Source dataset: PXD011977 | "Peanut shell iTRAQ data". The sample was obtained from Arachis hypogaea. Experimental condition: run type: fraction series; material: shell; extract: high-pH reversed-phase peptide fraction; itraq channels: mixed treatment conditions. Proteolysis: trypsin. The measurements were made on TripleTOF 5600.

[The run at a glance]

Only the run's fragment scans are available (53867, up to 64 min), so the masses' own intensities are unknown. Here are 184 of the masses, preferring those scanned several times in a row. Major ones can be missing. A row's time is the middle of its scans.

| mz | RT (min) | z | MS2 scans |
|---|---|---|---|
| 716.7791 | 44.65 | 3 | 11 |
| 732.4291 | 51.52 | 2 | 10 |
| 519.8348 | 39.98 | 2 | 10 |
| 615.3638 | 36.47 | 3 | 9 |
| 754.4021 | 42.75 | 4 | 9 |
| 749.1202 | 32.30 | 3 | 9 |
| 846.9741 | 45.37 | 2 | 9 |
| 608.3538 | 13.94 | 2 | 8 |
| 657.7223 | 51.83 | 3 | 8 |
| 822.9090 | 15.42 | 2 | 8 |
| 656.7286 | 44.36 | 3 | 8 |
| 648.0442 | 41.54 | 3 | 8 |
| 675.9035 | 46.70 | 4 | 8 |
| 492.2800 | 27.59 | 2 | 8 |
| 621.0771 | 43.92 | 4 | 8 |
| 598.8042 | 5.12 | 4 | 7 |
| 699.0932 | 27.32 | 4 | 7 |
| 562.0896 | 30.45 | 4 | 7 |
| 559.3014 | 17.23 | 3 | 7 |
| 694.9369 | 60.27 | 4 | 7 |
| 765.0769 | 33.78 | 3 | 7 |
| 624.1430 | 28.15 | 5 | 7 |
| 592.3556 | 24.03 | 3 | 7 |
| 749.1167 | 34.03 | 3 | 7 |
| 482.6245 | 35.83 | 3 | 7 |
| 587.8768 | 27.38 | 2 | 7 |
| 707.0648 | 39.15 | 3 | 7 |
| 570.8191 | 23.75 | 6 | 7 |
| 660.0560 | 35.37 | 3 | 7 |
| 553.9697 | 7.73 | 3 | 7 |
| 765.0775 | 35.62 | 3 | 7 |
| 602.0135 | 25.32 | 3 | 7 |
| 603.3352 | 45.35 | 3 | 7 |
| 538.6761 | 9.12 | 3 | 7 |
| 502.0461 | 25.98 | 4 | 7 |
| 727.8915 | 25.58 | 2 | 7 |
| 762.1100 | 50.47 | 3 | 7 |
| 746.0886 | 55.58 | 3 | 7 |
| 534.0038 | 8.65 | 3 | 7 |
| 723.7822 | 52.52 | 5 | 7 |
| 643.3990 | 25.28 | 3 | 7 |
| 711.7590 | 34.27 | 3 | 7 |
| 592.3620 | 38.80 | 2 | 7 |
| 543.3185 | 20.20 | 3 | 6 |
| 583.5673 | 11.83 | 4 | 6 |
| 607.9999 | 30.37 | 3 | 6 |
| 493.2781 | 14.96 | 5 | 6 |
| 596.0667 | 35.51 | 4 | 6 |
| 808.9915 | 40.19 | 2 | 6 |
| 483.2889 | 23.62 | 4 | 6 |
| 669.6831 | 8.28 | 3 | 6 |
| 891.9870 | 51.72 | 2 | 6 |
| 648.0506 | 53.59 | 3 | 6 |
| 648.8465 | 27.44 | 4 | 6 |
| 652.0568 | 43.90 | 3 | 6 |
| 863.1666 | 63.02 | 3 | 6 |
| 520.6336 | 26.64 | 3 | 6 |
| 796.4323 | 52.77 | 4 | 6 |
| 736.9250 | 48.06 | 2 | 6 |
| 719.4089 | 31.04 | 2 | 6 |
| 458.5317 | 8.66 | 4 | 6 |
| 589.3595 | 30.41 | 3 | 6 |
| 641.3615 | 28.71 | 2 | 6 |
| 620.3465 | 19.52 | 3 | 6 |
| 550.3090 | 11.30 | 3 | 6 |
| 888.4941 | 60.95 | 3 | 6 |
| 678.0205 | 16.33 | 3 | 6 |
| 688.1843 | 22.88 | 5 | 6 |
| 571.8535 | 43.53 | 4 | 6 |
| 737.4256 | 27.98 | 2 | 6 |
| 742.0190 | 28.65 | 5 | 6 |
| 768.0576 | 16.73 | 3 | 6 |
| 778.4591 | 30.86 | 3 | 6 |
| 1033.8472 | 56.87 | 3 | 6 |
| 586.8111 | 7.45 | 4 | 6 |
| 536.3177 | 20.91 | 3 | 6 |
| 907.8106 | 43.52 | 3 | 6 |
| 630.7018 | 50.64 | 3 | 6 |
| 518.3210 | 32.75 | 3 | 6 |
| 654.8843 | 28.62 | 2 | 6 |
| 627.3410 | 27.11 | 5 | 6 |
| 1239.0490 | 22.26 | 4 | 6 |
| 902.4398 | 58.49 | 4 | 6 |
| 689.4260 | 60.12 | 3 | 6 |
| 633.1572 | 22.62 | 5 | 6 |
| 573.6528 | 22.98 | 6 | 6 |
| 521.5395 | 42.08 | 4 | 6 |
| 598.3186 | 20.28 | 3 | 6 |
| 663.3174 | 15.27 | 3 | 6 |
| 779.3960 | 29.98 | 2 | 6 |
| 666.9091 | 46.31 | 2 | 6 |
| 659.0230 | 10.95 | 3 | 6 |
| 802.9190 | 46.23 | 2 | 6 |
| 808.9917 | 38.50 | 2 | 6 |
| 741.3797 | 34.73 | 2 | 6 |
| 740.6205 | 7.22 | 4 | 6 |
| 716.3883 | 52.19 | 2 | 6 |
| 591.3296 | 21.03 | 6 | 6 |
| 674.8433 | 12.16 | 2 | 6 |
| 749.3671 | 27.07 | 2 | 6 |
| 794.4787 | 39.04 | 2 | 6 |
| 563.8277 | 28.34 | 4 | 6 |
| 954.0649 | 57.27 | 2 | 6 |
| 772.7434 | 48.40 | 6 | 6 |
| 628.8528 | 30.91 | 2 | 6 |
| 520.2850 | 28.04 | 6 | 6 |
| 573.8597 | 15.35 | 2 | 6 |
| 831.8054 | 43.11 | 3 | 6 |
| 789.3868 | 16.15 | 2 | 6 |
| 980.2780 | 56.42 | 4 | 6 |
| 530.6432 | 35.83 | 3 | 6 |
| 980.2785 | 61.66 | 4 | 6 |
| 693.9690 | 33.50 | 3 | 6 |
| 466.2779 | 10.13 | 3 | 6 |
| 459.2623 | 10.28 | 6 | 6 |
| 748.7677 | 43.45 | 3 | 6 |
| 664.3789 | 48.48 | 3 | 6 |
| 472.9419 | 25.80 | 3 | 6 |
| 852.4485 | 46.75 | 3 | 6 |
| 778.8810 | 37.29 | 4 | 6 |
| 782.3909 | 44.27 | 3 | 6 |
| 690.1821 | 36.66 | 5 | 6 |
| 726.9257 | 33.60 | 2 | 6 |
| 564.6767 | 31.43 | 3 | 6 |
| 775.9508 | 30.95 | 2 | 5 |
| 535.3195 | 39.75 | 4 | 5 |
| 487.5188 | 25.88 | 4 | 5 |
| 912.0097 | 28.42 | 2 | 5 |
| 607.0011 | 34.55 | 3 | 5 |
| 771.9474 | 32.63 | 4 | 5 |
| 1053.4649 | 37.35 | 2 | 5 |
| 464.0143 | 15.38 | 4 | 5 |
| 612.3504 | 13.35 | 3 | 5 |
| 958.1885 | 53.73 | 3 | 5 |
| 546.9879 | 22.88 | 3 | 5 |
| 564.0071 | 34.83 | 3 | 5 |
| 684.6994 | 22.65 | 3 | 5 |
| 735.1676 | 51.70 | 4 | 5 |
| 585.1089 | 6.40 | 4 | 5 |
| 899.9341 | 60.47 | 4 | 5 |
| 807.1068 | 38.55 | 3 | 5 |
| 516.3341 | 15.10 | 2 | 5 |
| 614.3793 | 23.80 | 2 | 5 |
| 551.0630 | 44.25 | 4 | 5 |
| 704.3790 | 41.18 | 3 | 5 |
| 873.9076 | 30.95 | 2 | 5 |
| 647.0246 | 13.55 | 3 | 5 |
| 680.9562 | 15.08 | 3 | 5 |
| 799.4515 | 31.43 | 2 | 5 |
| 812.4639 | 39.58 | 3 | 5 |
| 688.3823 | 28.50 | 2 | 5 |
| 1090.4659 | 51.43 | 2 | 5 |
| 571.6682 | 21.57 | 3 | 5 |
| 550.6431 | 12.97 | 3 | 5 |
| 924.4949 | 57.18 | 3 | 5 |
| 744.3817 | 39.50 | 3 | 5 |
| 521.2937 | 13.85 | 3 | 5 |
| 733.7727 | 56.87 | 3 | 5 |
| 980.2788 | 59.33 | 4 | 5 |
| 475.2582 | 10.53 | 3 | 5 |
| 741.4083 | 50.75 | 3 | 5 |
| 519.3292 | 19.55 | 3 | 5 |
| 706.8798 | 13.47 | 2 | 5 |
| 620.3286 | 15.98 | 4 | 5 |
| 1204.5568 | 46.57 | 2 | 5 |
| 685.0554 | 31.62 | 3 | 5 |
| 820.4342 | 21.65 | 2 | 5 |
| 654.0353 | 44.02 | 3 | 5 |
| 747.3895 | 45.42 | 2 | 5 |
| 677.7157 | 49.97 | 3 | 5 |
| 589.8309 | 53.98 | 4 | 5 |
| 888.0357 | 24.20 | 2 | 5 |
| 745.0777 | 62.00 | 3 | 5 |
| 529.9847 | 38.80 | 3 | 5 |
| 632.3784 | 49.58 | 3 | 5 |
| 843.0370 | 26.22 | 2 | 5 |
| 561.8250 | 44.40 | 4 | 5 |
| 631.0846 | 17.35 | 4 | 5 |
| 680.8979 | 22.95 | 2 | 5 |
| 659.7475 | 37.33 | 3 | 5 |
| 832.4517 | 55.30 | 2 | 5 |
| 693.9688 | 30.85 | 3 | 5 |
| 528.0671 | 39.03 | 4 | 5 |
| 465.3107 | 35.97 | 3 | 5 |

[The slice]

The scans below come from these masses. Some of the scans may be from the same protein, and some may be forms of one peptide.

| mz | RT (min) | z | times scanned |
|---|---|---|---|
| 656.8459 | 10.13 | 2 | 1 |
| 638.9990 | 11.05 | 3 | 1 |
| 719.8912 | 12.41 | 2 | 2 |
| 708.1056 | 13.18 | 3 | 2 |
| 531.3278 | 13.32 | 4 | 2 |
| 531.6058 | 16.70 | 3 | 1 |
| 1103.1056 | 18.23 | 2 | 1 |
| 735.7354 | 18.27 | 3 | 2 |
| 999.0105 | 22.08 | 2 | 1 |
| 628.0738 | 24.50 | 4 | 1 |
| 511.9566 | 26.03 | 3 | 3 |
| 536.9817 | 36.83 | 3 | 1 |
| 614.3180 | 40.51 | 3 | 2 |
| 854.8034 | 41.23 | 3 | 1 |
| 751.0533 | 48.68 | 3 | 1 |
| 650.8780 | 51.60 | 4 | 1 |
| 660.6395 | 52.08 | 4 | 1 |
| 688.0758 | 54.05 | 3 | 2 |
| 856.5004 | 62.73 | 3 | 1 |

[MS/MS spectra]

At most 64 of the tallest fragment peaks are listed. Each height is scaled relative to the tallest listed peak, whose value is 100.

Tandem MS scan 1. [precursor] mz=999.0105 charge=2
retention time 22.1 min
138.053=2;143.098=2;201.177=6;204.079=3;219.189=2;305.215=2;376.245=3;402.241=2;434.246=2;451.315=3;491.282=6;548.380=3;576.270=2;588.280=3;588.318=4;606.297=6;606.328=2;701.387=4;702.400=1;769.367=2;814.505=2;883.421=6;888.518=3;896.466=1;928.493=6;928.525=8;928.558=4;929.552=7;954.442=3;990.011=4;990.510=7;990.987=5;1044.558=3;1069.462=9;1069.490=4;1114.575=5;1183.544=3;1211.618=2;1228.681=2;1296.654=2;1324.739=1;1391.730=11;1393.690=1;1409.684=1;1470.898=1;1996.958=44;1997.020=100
Call: (itraq8)-ADDYNAN(deam)NIIGENLR
Confidence: 99%
Also possible: -
Peak identities:
b1+: 376.245
y3+: 402.241
b2+: 491.282
y5+: 588.318
b3+: 606.297
y6+: 701.387
b4+: 769.367
b5+: 883.421
y8+: 928.525
b6+: 954.442
parent-H2O++: 990.011
parent-H2O++ iso1: 990.510
b7+: 1069.462
y10+: 1114.575
y11-NH3+: 1211.618
b10+: 1409.684

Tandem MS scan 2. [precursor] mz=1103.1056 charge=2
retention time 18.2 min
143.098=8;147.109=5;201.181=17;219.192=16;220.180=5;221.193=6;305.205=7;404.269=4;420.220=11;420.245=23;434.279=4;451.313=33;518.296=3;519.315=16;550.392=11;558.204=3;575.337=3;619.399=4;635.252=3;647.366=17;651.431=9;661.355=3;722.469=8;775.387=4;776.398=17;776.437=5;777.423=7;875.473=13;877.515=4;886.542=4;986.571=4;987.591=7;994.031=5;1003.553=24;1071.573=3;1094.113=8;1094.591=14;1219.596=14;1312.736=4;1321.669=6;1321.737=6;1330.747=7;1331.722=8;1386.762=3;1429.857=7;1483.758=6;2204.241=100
Call: (itraq8)-DVQEVQSETYATVK(itraq8)
Confidence: 99%
Also possible: -
Peak identities:
b1+: 420.245
y1+: 451.313
b2+: 519.315
y2+: 550.392
b3+: 647.366
y3+: 651.431
y4+: 722.469
b4+: 776.398
b5+: 875.473
y6+: 986.571
b6+: 1003.553
parent-H2O++: 1094.113
parent-NH3++: 1094.591
b8+: 1219.596

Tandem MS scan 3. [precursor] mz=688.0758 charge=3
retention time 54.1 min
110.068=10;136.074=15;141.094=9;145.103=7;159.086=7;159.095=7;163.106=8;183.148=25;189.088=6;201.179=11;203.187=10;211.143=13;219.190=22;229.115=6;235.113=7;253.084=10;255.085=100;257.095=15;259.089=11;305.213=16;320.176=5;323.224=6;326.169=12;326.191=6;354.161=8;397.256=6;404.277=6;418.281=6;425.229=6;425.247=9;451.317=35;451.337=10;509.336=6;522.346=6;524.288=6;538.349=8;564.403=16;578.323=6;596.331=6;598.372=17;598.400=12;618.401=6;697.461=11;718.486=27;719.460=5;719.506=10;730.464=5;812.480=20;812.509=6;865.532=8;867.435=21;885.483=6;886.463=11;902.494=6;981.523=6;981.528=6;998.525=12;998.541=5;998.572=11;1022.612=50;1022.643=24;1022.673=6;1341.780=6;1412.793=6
Call: (itraq8)-GFSMASLVVFPGLK(itraq8) via the M+1 peak
Confidence: 85%
Also possible: -
Peak identities:
tag ion: 305.213
y1+: 451.317
y2+: 564.403
b3-H2O+: 578.323
b3+: 596.331
y4+: 718.486
y5+: 865.532
b6-H2O+: 867.435
b7+: 998.525

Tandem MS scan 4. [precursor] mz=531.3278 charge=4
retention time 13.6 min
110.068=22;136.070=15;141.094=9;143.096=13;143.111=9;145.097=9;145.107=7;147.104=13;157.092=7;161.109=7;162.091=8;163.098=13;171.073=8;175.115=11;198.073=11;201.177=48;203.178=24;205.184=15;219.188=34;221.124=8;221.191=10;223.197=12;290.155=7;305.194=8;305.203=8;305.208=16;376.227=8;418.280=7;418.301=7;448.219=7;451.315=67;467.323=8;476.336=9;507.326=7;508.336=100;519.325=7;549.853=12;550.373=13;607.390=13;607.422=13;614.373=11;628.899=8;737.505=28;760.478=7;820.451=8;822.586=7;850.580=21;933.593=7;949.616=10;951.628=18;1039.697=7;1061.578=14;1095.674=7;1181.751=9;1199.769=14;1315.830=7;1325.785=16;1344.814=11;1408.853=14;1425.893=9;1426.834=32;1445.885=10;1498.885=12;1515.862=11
Call: (itraq8)-K(itraq8)ITFTGSTAVGK(itraq8)
Confidence: 99%
Also possible: -
Peak identities:
tag ion: 305.208
y1+: 451.315
b3-H2O++: 467.323
y2+: 508.336
b4++: 549.853
b6++: 628.899
b1+: 737.505
a2+: 822.586
b2+: 850.580
b3+: 951.628
b5-H2O+: 1181.751
b5+: 1199.769
b7-H2O+: 1325.785
b8-H2O+: 1426.834
b9-NH3+: 1498.885
b9+: 1515.862

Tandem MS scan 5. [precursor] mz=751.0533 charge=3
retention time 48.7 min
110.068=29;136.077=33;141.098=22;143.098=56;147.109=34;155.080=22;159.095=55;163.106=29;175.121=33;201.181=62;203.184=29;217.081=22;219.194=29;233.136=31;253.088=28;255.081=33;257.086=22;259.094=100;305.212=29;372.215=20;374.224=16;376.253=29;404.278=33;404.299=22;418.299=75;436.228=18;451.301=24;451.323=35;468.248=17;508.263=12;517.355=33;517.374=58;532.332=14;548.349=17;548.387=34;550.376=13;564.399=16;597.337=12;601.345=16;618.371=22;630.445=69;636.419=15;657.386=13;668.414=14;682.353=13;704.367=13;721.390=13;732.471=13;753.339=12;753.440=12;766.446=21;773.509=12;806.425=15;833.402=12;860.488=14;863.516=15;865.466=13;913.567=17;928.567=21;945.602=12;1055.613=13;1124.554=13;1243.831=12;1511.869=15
Call: unassigned

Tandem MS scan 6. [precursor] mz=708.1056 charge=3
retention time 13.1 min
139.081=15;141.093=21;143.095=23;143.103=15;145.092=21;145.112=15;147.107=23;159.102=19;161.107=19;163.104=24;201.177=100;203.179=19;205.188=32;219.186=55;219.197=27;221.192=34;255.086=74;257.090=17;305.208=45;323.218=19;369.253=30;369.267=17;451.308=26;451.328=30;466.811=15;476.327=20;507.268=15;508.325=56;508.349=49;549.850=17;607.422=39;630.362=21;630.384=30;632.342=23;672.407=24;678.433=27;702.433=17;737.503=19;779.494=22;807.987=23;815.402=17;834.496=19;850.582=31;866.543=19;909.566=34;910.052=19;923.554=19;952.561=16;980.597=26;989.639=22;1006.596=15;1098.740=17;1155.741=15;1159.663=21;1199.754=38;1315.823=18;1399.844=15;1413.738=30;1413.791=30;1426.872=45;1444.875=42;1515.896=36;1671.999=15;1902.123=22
Same neutral mass as scan 4, at another charge. Recurring here: that scan's b1+, b2+, b4++ and b5+.
Call: (itraq8)-K(itraq8)ITFTGSTAVGK(itraq8)
Confidence: 99%
Also possible: -
Peak identities:
b1++: 369.253
b3++: 476.327
y2+: 508.349
b4++: 549.850
b7++: 672.407
y4+: 678.433
parent-NH3+++: 702.433
b1+: 737.503
y5+: 779.494
b10++: 807.987
b2+: 850.582
y7+: 923.554
y8-H2O+: 1006.596
b5+: 1199.754
b8-H2O+: 1426.872
b8+: 1444.875
b9+: 1515.896
b11+: 1671.999

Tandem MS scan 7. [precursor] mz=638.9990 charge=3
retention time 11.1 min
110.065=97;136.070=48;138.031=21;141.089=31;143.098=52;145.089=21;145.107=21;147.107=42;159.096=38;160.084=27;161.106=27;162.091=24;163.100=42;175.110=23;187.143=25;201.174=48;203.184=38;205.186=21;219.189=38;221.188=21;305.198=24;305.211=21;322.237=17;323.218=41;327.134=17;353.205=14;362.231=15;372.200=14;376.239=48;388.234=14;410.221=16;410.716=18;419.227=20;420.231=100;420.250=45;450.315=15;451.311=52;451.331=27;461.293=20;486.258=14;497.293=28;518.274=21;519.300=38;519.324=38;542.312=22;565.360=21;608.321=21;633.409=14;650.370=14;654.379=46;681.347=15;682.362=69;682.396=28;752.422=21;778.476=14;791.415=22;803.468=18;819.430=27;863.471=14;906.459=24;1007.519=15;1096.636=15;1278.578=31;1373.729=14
Call: (itraq8)-DVYHSEQDWK(itraq8)
Confidence: 99%
Also possible: -
Peak identities:
tag ion: 305.211
b4++: 410.221
b1+: 420.231
y1+: 451.311
b2+: 519.300
a3+: 654.379
b3+: 682.362
y3+: 752.422
b4+: 819.430
y4-NH3+: 863.471
b5+: 906.459
b8+: 1278.578

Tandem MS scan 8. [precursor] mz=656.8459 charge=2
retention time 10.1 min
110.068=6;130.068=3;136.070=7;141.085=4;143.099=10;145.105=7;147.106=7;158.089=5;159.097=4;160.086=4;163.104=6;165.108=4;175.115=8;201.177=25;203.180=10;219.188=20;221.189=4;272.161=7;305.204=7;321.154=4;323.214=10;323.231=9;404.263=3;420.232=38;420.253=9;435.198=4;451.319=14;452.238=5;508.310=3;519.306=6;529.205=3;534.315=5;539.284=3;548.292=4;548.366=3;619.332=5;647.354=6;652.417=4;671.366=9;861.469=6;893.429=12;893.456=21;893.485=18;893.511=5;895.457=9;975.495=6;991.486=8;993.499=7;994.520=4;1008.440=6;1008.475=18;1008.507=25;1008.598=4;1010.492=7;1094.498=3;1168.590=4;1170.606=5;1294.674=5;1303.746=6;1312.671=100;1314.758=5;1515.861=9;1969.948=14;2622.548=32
Call: none found

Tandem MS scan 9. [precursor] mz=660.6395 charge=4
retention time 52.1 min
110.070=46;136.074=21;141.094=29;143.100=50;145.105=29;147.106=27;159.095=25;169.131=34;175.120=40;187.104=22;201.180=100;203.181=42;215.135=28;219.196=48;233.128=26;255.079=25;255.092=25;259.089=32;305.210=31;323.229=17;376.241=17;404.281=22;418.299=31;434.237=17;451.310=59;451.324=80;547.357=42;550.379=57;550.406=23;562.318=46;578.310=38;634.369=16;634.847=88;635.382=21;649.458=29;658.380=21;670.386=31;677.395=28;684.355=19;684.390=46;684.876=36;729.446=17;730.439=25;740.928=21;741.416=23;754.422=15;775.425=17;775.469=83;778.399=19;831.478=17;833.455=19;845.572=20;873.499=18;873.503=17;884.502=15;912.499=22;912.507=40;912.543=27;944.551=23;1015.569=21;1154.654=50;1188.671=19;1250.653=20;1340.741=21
Call: (itraq8)-ELLDHLENVLANEPVVVK(itraq8)
Confidence: 99%
Also possible: -
Peak identities:
immonium H: 110.070
y1+: 451.324
y2+: 550.379
b8++: 634.847
y3+: 649.458
b9++: 684.390
b10++: 740.928
b4+: 775.469
b12++: 833.455
y5+: 845.572
b5+: 912.507
b7+: 1154.654
b8-H2O+: 1250.653

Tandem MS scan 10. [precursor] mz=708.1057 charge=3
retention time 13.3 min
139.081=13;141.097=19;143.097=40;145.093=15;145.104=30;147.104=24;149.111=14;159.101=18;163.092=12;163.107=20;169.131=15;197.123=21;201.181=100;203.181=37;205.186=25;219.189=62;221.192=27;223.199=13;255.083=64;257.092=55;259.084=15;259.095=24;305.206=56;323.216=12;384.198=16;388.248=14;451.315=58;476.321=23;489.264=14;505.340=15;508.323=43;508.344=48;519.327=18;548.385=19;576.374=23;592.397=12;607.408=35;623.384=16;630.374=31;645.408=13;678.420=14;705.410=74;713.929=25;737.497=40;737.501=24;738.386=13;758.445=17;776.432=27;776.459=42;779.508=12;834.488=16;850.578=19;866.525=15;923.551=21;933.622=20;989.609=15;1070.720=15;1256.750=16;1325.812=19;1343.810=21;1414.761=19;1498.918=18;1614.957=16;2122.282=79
Same precursor as scan 6 and at about the same time. The peaks in common include that scan's b1+, b3++, y2+, y5+ and y7+.
Call: (itraq8)-K(itraq8)ITFTGSTAVGK(itraq8)
Confidence: 99%
Also possible: -
Peak identities:
y1+: 451.315
b3++: 476.321
y2+: 508.344
y3+: 607.408
b8-H2O++: 713.929
b1+: 737.501
b9++: 758.445
y5+: 779.508
y6+: 866.525
y7+: 923.551
b3-H2O+: 933.622
b7-H2O+: 1325.812
b7+: 1343.810
b10+: 1614.957
parent+: 2122.282

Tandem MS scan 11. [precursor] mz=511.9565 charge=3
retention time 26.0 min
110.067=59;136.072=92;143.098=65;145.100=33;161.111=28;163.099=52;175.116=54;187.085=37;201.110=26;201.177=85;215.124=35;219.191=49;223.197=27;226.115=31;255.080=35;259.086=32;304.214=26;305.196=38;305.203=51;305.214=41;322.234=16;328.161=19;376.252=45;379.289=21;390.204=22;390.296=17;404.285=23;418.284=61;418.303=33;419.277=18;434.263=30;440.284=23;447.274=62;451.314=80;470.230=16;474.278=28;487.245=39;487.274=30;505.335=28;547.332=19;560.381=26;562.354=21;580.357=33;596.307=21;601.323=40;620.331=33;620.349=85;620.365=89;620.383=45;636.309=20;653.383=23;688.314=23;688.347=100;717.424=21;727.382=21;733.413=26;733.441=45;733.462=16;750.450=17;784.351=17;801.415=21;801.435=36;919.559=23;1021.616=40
Call: (itraq8)-ISDILSNPQSR
Confidence: 75%
Also possible: -
Peak identities:
y1+: 175.116
tag ion: 305.214
y3+: 390.204
a1+: 390.296
b1+: 418.303
y4-NH3+: 470.230
b2+: 505.335
b3+: 620.349
y6+: 688.347
b4+: 733.441
y7+: 801.415

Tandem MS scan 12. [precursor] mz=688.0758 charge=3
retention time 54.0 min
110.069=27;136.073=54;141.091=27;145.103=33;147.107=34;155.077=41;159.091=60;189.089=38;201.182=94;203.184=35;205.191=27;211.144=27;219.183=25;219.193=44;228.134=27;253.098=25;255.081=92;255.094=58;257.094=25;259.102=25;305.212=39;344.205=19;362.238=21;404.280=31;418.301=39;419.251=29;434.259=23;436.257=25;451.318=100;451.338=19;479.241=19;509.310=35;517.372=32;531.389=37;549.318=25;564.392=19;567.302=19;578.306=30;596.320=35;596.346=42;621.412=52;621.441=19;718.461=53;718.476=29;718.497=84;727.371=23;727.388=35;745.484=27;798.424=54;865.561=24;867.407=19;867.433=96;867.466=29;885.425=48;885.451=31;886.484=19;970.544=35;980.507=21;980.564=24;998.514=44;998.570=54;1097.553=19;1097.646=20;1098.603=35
Call: (itraq8)-GFSMASLVVFPGLK(itraq8) via the M+1 peak
Confidence: 99%
Also possible: -
Peak identities:
tag ion: 305.212
b1+: 362.238
y1+: 451.318
b2+: 509.310
y2+: 564.392
b3+: 596.346
y3+: 621.412
y4+: 718.476
b4+: 727.371
b5+: 798.424
y5+: 865.561
b6-H2O+: 867.433
b6+: 885.451
b7-H2O+: 980.507
b7+: 998.514

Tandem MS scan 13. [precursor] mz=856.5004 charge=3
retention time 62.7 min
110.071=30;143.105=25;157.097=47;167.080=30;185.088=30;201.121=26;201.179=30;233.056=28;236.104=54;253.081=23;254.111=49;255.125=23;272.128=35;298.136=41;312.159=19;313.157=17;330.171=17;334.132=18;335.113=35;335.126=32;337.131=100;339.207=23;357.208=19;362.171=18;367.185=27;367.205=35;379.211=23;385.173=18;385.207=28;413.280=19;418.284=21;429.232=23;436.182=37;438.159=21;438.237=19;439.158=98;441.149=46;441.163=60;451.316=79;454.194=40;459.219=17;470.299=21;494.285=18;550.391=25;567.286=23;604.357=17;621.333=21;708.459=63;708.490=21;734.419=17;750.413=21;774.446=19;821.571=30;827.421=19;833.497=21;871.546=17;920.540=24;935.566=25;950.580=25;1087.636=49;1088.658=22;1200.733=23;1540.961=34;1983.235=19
Call: (ac)-SAPSSLIESLVLQLHEISAVK(itraq8)
Confidence: 99%
Also possible: -
Peak identities:
immonium H: 110.071
int. PSS: 272.128
b3+: 298.136
int. QLH: 379.211
b4+: 385.173
int. PSSL: 385.207
int. SLVL: 413.280
y1+: 451.316
b5-H2O+: 454.194
y2+: 550.391
b6-H2O+: 567.286
y4+: 708.459
b8+: 827.421
y14++: 935.566
y6+: 950.580
y7+: 1087.636
y8+: 1200.733
y11+: 1540.961

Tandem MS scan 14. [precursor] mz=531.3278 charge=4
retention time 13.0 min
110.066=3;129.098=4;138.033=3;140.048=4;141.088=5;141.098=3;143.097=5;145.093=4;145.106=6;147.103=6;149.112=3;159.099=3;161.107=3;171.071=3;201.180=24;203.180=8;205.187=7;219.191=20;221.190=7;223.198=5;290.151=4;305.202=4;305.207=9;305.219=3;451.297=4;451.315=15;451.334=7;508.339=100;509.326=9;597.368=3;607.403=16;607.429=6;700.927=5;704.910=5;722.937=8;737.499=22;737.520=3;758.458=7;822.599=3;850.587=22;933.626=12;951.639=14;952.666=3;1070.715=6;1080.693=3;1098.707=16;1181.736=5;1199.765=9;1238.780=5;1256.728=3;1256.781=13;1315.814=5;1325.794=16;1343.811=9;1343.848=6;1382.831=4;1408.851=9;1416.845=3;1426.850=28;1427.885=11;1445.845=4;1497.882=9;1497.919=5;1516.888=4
Same precursor as scan 4. Shared peaks include scan 4's b1+, b2+, b3+, b5+, y1+ and y2+.
Call: (itraq8)-K(itraq8)ITFTGSTAVGK(itraq8)
Confidence: 99%
Also possible: -
Peak identities:
y1+: 451.315
y2+: 508.339
y3+: 607.403
b8++: 722.937
b1+: 737.520
b9++: 758.458
a2+: 822.599
b2+: 850.587
b3-H2O+: 933.626
b3+: 951.639
a4+: 1070.715
b4-H2O+: 1080.693
b4+: 1098.707
b5-H2O+: 1181.736
b5+: 1199.765
b6-H2O+: 1238.780
b6+: 1256.781
a7+: 1315.814
b7-H2O+: 1325.794
b7+: 1343.811
b8-H2O+: 1426.850
b9-H2O+: 1497.882

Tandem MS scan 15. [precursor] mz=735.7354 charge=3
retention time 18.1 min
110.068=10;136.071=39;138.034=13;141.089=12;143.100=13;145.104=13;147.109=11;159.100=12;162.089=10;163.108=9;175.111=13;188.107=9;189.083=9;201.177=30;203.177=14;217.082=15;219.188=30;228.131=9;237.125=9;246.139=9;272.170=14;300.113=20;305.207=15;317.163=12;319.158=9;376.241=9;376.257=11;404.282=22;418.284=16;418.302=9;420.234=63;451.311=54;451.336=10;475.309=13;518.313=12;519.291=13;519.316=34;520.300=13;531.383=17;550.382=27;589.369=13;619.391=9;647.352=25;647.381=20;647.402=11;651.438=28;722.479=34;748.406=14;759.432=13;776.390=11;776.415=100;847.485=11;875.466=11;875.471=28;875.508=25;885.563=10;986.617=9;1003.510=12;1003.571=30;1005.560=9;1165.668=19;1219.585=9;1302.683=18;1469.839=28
Same neutral mass as scan 2, at another charge and at about the same time. Shared peaks include that scan's b1+, b2+, b4+, b5+, y1+, y2+, y3+ and y4+.
Call: (itraq8)-DVQEVQSETYATVK(itraq8)
Confidence: 99%
Also possible: -
Peak identities:
b1+: 420.234
y1+: 451.311
b2+: 519.316
y2+: 550.382
y3+: 651.438
y4+: 722.479
b4+: 776.415
a5+: 847.485
b5+: 875.471

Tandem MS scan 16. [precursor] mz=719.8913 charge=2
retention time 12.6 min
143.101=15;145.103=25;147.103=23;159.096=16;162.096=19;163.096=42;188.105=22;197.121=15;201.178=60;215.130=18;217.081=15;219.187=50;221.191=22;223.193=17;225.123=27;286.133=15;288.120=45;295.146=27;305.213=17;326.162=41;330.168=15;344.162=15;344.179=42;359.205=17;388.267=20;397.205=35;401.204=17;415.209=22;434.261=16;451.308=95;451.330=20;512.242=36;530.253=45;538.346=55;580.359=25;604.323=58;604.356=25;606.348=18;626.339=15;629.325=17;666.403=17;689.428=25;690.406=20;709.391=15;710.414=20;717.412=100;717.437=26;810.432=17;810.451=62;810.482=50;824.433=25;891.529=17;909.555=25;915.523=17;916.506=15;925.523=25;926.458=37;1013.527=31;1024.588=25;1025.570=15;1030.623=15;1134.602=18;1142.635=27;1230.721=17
Call: no reliable match

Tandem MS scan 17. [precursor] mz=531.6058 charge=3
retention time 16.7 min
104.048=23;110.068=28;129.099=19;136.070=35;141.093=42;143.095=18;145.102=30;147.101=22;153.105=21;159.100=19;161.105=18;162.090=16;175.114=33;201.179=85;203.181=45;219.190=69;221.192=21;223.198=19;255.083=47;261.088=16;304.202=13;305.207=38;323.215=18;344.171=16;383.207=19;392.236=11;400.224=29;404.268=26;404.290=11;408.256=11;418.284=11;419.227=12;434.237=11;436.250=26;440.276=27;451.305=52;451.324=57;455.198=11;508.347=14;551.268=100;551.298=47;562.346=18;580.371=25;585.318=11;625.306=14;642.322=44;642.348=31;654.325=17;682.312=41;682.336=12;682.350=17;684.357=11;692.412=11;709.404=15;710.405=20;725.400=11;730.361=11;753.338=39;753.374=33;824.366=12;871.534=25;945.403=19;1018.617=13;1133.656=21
Call: (itraq8)-MDMAMEEK(itraq8)
Confidence: 90%
Also possible: -
Peak identities:
a1+: 408.256
b1+: 436.250
y1+: 451.324
y2-H2O+: 562.346
y2+: 580.371
a3+: 654.325
b3+: 682.312
y3+: 709.404

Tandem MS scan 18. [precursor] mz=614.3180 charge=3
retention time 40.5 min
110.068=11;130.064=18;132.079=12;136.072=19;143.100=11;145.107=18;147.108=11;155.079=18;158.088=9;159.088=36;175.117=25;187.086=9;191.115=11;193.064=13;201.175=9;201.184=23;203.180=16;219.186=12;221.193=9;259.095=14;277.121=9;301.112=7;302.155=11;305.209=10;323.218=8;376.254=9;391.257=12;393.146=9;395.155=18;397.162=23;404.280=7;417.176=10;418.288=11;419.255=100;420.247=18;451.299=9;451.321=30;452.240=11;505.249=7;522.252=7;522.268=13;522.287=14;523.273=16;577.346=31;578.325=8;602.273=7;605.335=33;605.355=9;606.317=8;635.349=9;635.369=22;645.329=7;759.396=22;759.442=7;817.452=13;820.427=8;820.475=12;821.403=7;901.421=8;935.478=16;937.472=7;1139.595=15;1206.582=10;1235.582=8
Call: (itraq8)-NWPGFDNALAFER
Confidence: 99%
Also possible: -
Peak identities:
y1+: 175.117
int. DNA: 301.112
a1+: 391.257
int. PGFD: 417.176
b1+: 419.255
y4+: 522.268
a2+: 577.346
b2+: 605.335
y5+: 635.349
b4+: 759.396
y7+: 820.427
b8+: 1206.582

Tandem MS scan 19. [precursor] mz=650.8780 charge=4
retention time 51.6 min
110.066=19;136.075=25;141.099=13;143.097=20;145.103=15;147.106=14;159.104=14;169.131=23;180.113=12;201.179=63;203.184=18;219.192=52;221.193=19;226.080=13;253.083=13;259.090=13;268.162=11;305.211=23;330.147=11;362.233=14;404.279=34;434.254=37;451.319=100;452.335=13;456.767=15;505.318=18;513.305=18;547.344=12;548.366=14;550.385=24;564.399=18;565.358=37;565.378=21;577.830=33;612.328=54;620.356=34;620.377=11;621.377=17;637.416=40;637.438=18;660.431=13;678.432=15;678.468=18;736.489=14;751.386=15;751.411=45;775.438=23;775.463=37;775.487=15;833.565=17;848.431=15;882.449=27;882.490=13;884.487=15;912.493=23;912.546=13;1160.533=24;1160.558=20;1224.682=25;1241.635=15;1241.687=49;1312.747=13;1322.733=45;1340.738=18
Call: (itraq8)-ELLDHLESVLANEPVSVK(itraq8)
Confidence: 99%
Also possible: -
Peak identities:
b1+: 434.254
y1+: 451.319
b5++: 456.767
b6++: 513.305
b2+: 547.344
y2+: 550.385
b7++: 577.830
b8-H2O++: 612.328
y3+: 637.416
b3+: 660.431
y4+: 736.489
b4+: 775.463
b13++: 884.487
b5+: 912.493
b8+: 1241.687
a9+: 1312.747
b9-H2O+: 1322.733
b9+: 1340.738

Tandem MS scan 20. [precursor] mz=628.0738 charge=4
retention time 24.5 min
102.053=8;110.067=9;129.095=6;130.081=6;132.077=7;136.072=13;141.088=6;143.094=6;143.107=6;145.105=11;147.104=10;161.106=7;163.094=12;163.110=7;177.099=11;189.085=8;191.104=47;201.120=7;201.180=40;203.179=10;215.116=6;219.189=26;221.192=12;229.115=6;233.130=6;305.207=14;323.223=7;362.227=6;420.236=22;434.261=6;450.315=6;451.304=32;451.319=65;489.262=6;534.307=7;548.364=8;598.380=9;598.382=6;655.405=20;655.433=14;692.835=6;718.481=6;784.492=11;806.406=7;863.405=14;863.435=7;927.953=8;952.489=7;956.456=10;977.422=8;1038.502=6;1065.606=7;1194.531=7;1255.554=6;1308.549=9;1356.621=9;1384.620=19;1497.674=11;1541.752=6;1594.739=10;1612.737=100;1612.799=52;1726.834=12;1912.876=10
Call: (itraq8)-DSEGNYREEIDIEGFK(itraq8)
Confidence: 90%
Also possible: -
Peak identities:
immonium E: 102.053
b1+: 420.236
y1+: 451.319
b2-H2O+: 489.262
y2+: 598.382
y3+: 655.405
b12++: 863.405
b13++: 927.953
b14++: 956.456
a9+: 1356.621
b9+: 1384.620
b11-H2O+: 1594.739
b11+: 1612.737

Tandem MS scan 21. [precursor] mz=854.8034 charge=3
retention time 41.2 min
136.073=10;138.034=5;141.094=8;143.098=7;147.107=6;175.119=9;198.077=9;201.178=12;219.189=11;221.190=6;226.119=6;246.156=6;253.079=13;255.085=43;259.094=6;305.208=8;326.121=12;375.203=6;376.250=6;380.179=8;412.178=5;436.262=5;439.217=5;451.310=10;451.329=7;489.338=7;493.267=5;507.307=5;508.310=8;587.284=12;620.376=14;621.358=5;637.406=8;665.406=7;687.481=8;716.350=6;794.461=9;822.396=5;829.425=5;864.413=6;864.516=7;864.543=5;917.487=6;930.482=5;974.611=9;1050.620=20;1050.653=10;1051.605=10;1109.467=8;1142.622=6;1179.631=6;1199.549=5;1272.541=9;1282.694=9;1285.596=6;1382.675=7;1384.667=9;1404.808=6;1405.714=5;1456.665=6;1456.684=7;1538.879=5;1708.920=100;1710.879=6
Call: (itraq8)-AIFLDYDGTLVPQSSISK(itraq8)
Confidence: 45%
Also possible: -
Peak identities:
b1+: 376.250
y1+: 451.310
b2+: 489.338
b5+: 864.516
y7+: 1050.620
b7+: 1142.622
b9-H2O+: 1282.694

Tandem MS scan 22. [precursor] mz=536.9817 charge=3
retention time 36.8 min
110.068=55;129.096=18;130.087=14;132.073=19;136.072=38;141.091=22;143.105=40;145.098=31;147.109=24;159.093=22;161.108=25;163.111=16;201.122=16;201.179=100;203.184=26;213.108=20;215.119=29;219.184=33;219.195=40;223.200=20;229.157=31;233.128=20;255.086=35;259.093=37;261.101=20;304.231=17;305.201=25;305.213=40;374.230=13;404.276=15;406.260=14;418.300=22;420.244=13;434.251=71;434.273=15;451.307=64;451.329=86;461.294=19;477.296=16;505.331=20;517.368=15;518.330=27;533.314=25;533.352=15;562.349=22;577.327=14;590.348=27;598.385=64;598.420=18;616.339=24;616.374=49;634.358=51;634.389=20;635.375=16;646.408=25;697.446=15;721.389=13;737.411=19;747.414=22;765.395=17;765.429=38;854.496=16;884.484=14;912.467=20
Call: (itraq8)-EVTMFVFK(itraq8)
Confidence: 90%
Also possible: -
Peak identities:
a1+: 406.260
b1+: 434.251
y1+: 451.307
b2+: 533.314
y2+: 598.385
b3+: 634.358
y3+: 697.446
a4+: 737.411
b4+: 765.395
b5+: 912.467

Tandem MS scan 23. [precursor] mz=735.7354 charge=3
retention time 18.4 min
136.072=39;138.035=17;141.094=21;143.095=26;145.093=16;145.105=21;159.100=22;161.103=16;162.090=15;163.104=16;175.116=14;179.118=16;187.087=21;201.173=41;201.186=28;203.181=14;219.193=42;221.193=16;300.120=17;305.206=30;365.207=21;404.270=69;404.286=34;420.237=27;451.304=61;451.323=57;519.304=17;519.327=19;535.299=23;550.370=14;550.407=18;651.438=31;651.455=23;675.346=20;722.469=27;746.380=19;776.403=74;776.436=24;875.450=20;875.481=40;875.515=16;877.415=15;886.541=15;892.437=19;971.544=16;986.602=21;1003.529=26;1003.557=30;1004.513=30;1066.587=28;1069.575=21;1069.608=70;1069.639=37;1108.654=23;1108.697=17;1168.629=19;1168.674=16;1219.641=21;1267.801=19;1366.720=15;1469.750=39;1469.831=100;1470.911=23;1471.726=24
Same precursor as scan 15 and at about the same time. Shared peaks include scan 15's b1+, b2+, b4+, b5+, y3+ and y4+.
Call: (itraq8)-DVQEVQSETYATVK(itraq8)
Confidence: 99%
Also possible: -
Peak identities:
b1+: 420.237
y1+: 451.323
b2+: 519.304
y3+: 651.438
y4+: 722.469
b4+: 776.403
b5+: 875.481
y6+: 986.602
b6+: 1003.529

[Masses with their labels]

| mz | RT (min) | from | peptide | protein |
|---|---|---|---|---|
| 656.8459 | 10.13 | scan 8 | unlabelled | - |
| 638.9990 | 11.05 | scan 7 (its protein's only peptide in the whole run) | (itraq8)-DVYHSEQDWK(itraq8) | UDP-glucose 4-epimerase (A0A445D6H5) (rests on one peptide) |
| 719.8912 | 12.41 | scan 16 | unlabelled | - |
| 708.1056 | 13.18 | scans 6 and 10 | (itraq8)-K(itraq8)ITFTGSTAVGK(itraq8) | Succinate-semialdehyde dehydrogenase (A0A445CEU3) |
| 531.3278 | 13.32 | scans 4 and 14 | (itraq8)-K(itraq8)ITFTGSTAVGK(itraq8) | Succinate-semialdehyde dehydrogenase (A0A445CEU3) |
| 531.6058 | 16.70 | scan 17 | (itraq8)-MDMAMEEK(itraq8) | XS domain-containing protein (A0A445DQL1) |
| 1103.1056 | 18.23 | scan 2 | (itraq8)-DVQEVQSETYATVK(itraq8) | alpha,alpha-trehalose-phosphate synthase (UDP-forming) (A0A6B9VFY2) |
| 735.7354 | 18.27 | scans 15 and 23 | (itraq8)-DVQEVQSETYATVK(itraq8) | alpha,alpha-trehalose-phosphate synthase (UDP-forming) (A0A6B9VFY2) |
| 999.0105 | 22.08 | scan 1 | (itraq8)-ADDYNAN(deam)NIIGENLR | XS domain-containing protein (A0A445DQL1) |
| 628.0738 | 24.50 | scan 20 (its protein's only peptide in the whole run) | (itraq8)-DSEGNYREEIDIEGFK(itraq8) | NADH:ubiquinone reductase (non-electrogenic) (A0A445BX45) (rests on one peptide) |
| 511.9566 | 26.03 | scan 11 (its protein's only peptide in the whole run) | (itraq8)-ISDILSNPQSR (uncertain) | Protein ENHANCED DISEASE RESISTANCE 2 C-terminal domain-containing protein (A0A445BV30), if the peptide is right (rests on one peptide) |
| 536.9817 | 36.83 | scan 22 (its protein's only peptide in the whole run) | (itraq8)-EVTMFVFK(itraq8) | AAA+ ATPase domain-containing protein (A0A444WQ76) (rests on one peptide) |
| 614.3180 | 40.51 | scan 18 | (itraq8)-NWPGFDNALAFER | XS domain-containing protein (A0A445DQL1) |
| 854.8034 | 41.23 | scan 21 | (itraq8)-AIFLDYDGTLVPQSSISK(itraq8) (only a guess) | a variant or close relative of alpha,alpha-trehalose-phosphate synthase (UDP-forming) (A0A6B9VFY2), if the peptide is right |
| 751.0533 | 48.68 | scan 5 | unlabelled | - |
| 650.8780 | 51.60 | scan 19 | (itraq8)-ELLDHLESVLANEPVSVK(itraq8) | alpha,alpha-trehalose-phosphate synthase (UDP-forming) (A0A6B9VFY2) |
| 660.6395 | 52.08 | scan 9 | (itraq8)-ELLDHLENVLANEPVVVK(itraq8) | a variant or close relative of alpha,alpha-trehalose-phosphate synthase (UDP-forming) (A0A6B9VFY2) |
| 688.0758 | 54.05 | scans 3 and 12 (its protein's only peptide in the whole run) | (itraq8)-GFSMASLVVFPGLK(itraq8) via the M+1 peak | Stress-response A/B barrel domain-containing protein (A0A445EPD0) (rests on one peptide) |
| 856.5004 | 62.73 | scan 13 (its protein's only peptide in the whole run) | (ac)-SAPSSLIESLVLQLHEISAVK(itraq8) | Uridine 5'-monophosphate synthase (A0A445DDJ7) (rests on one peptide) |

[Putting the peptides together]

- Scans 1, 17 and 18: 3 peptides of XS domain-containing protein (Ahy_A03g011363, A0A445DQL1). These scans cover residues 179-191, 220-234 and 285-292 of its 906 residues.
- Scans 2, 9, 15, 19 and 23: 3 peptides of alpha,alpha-trehalose-phosphate synthase (UDP-forming) (DS421_19g672170, A0A6B9VFY2) or of its close relatives. Scan 21 may belong here too.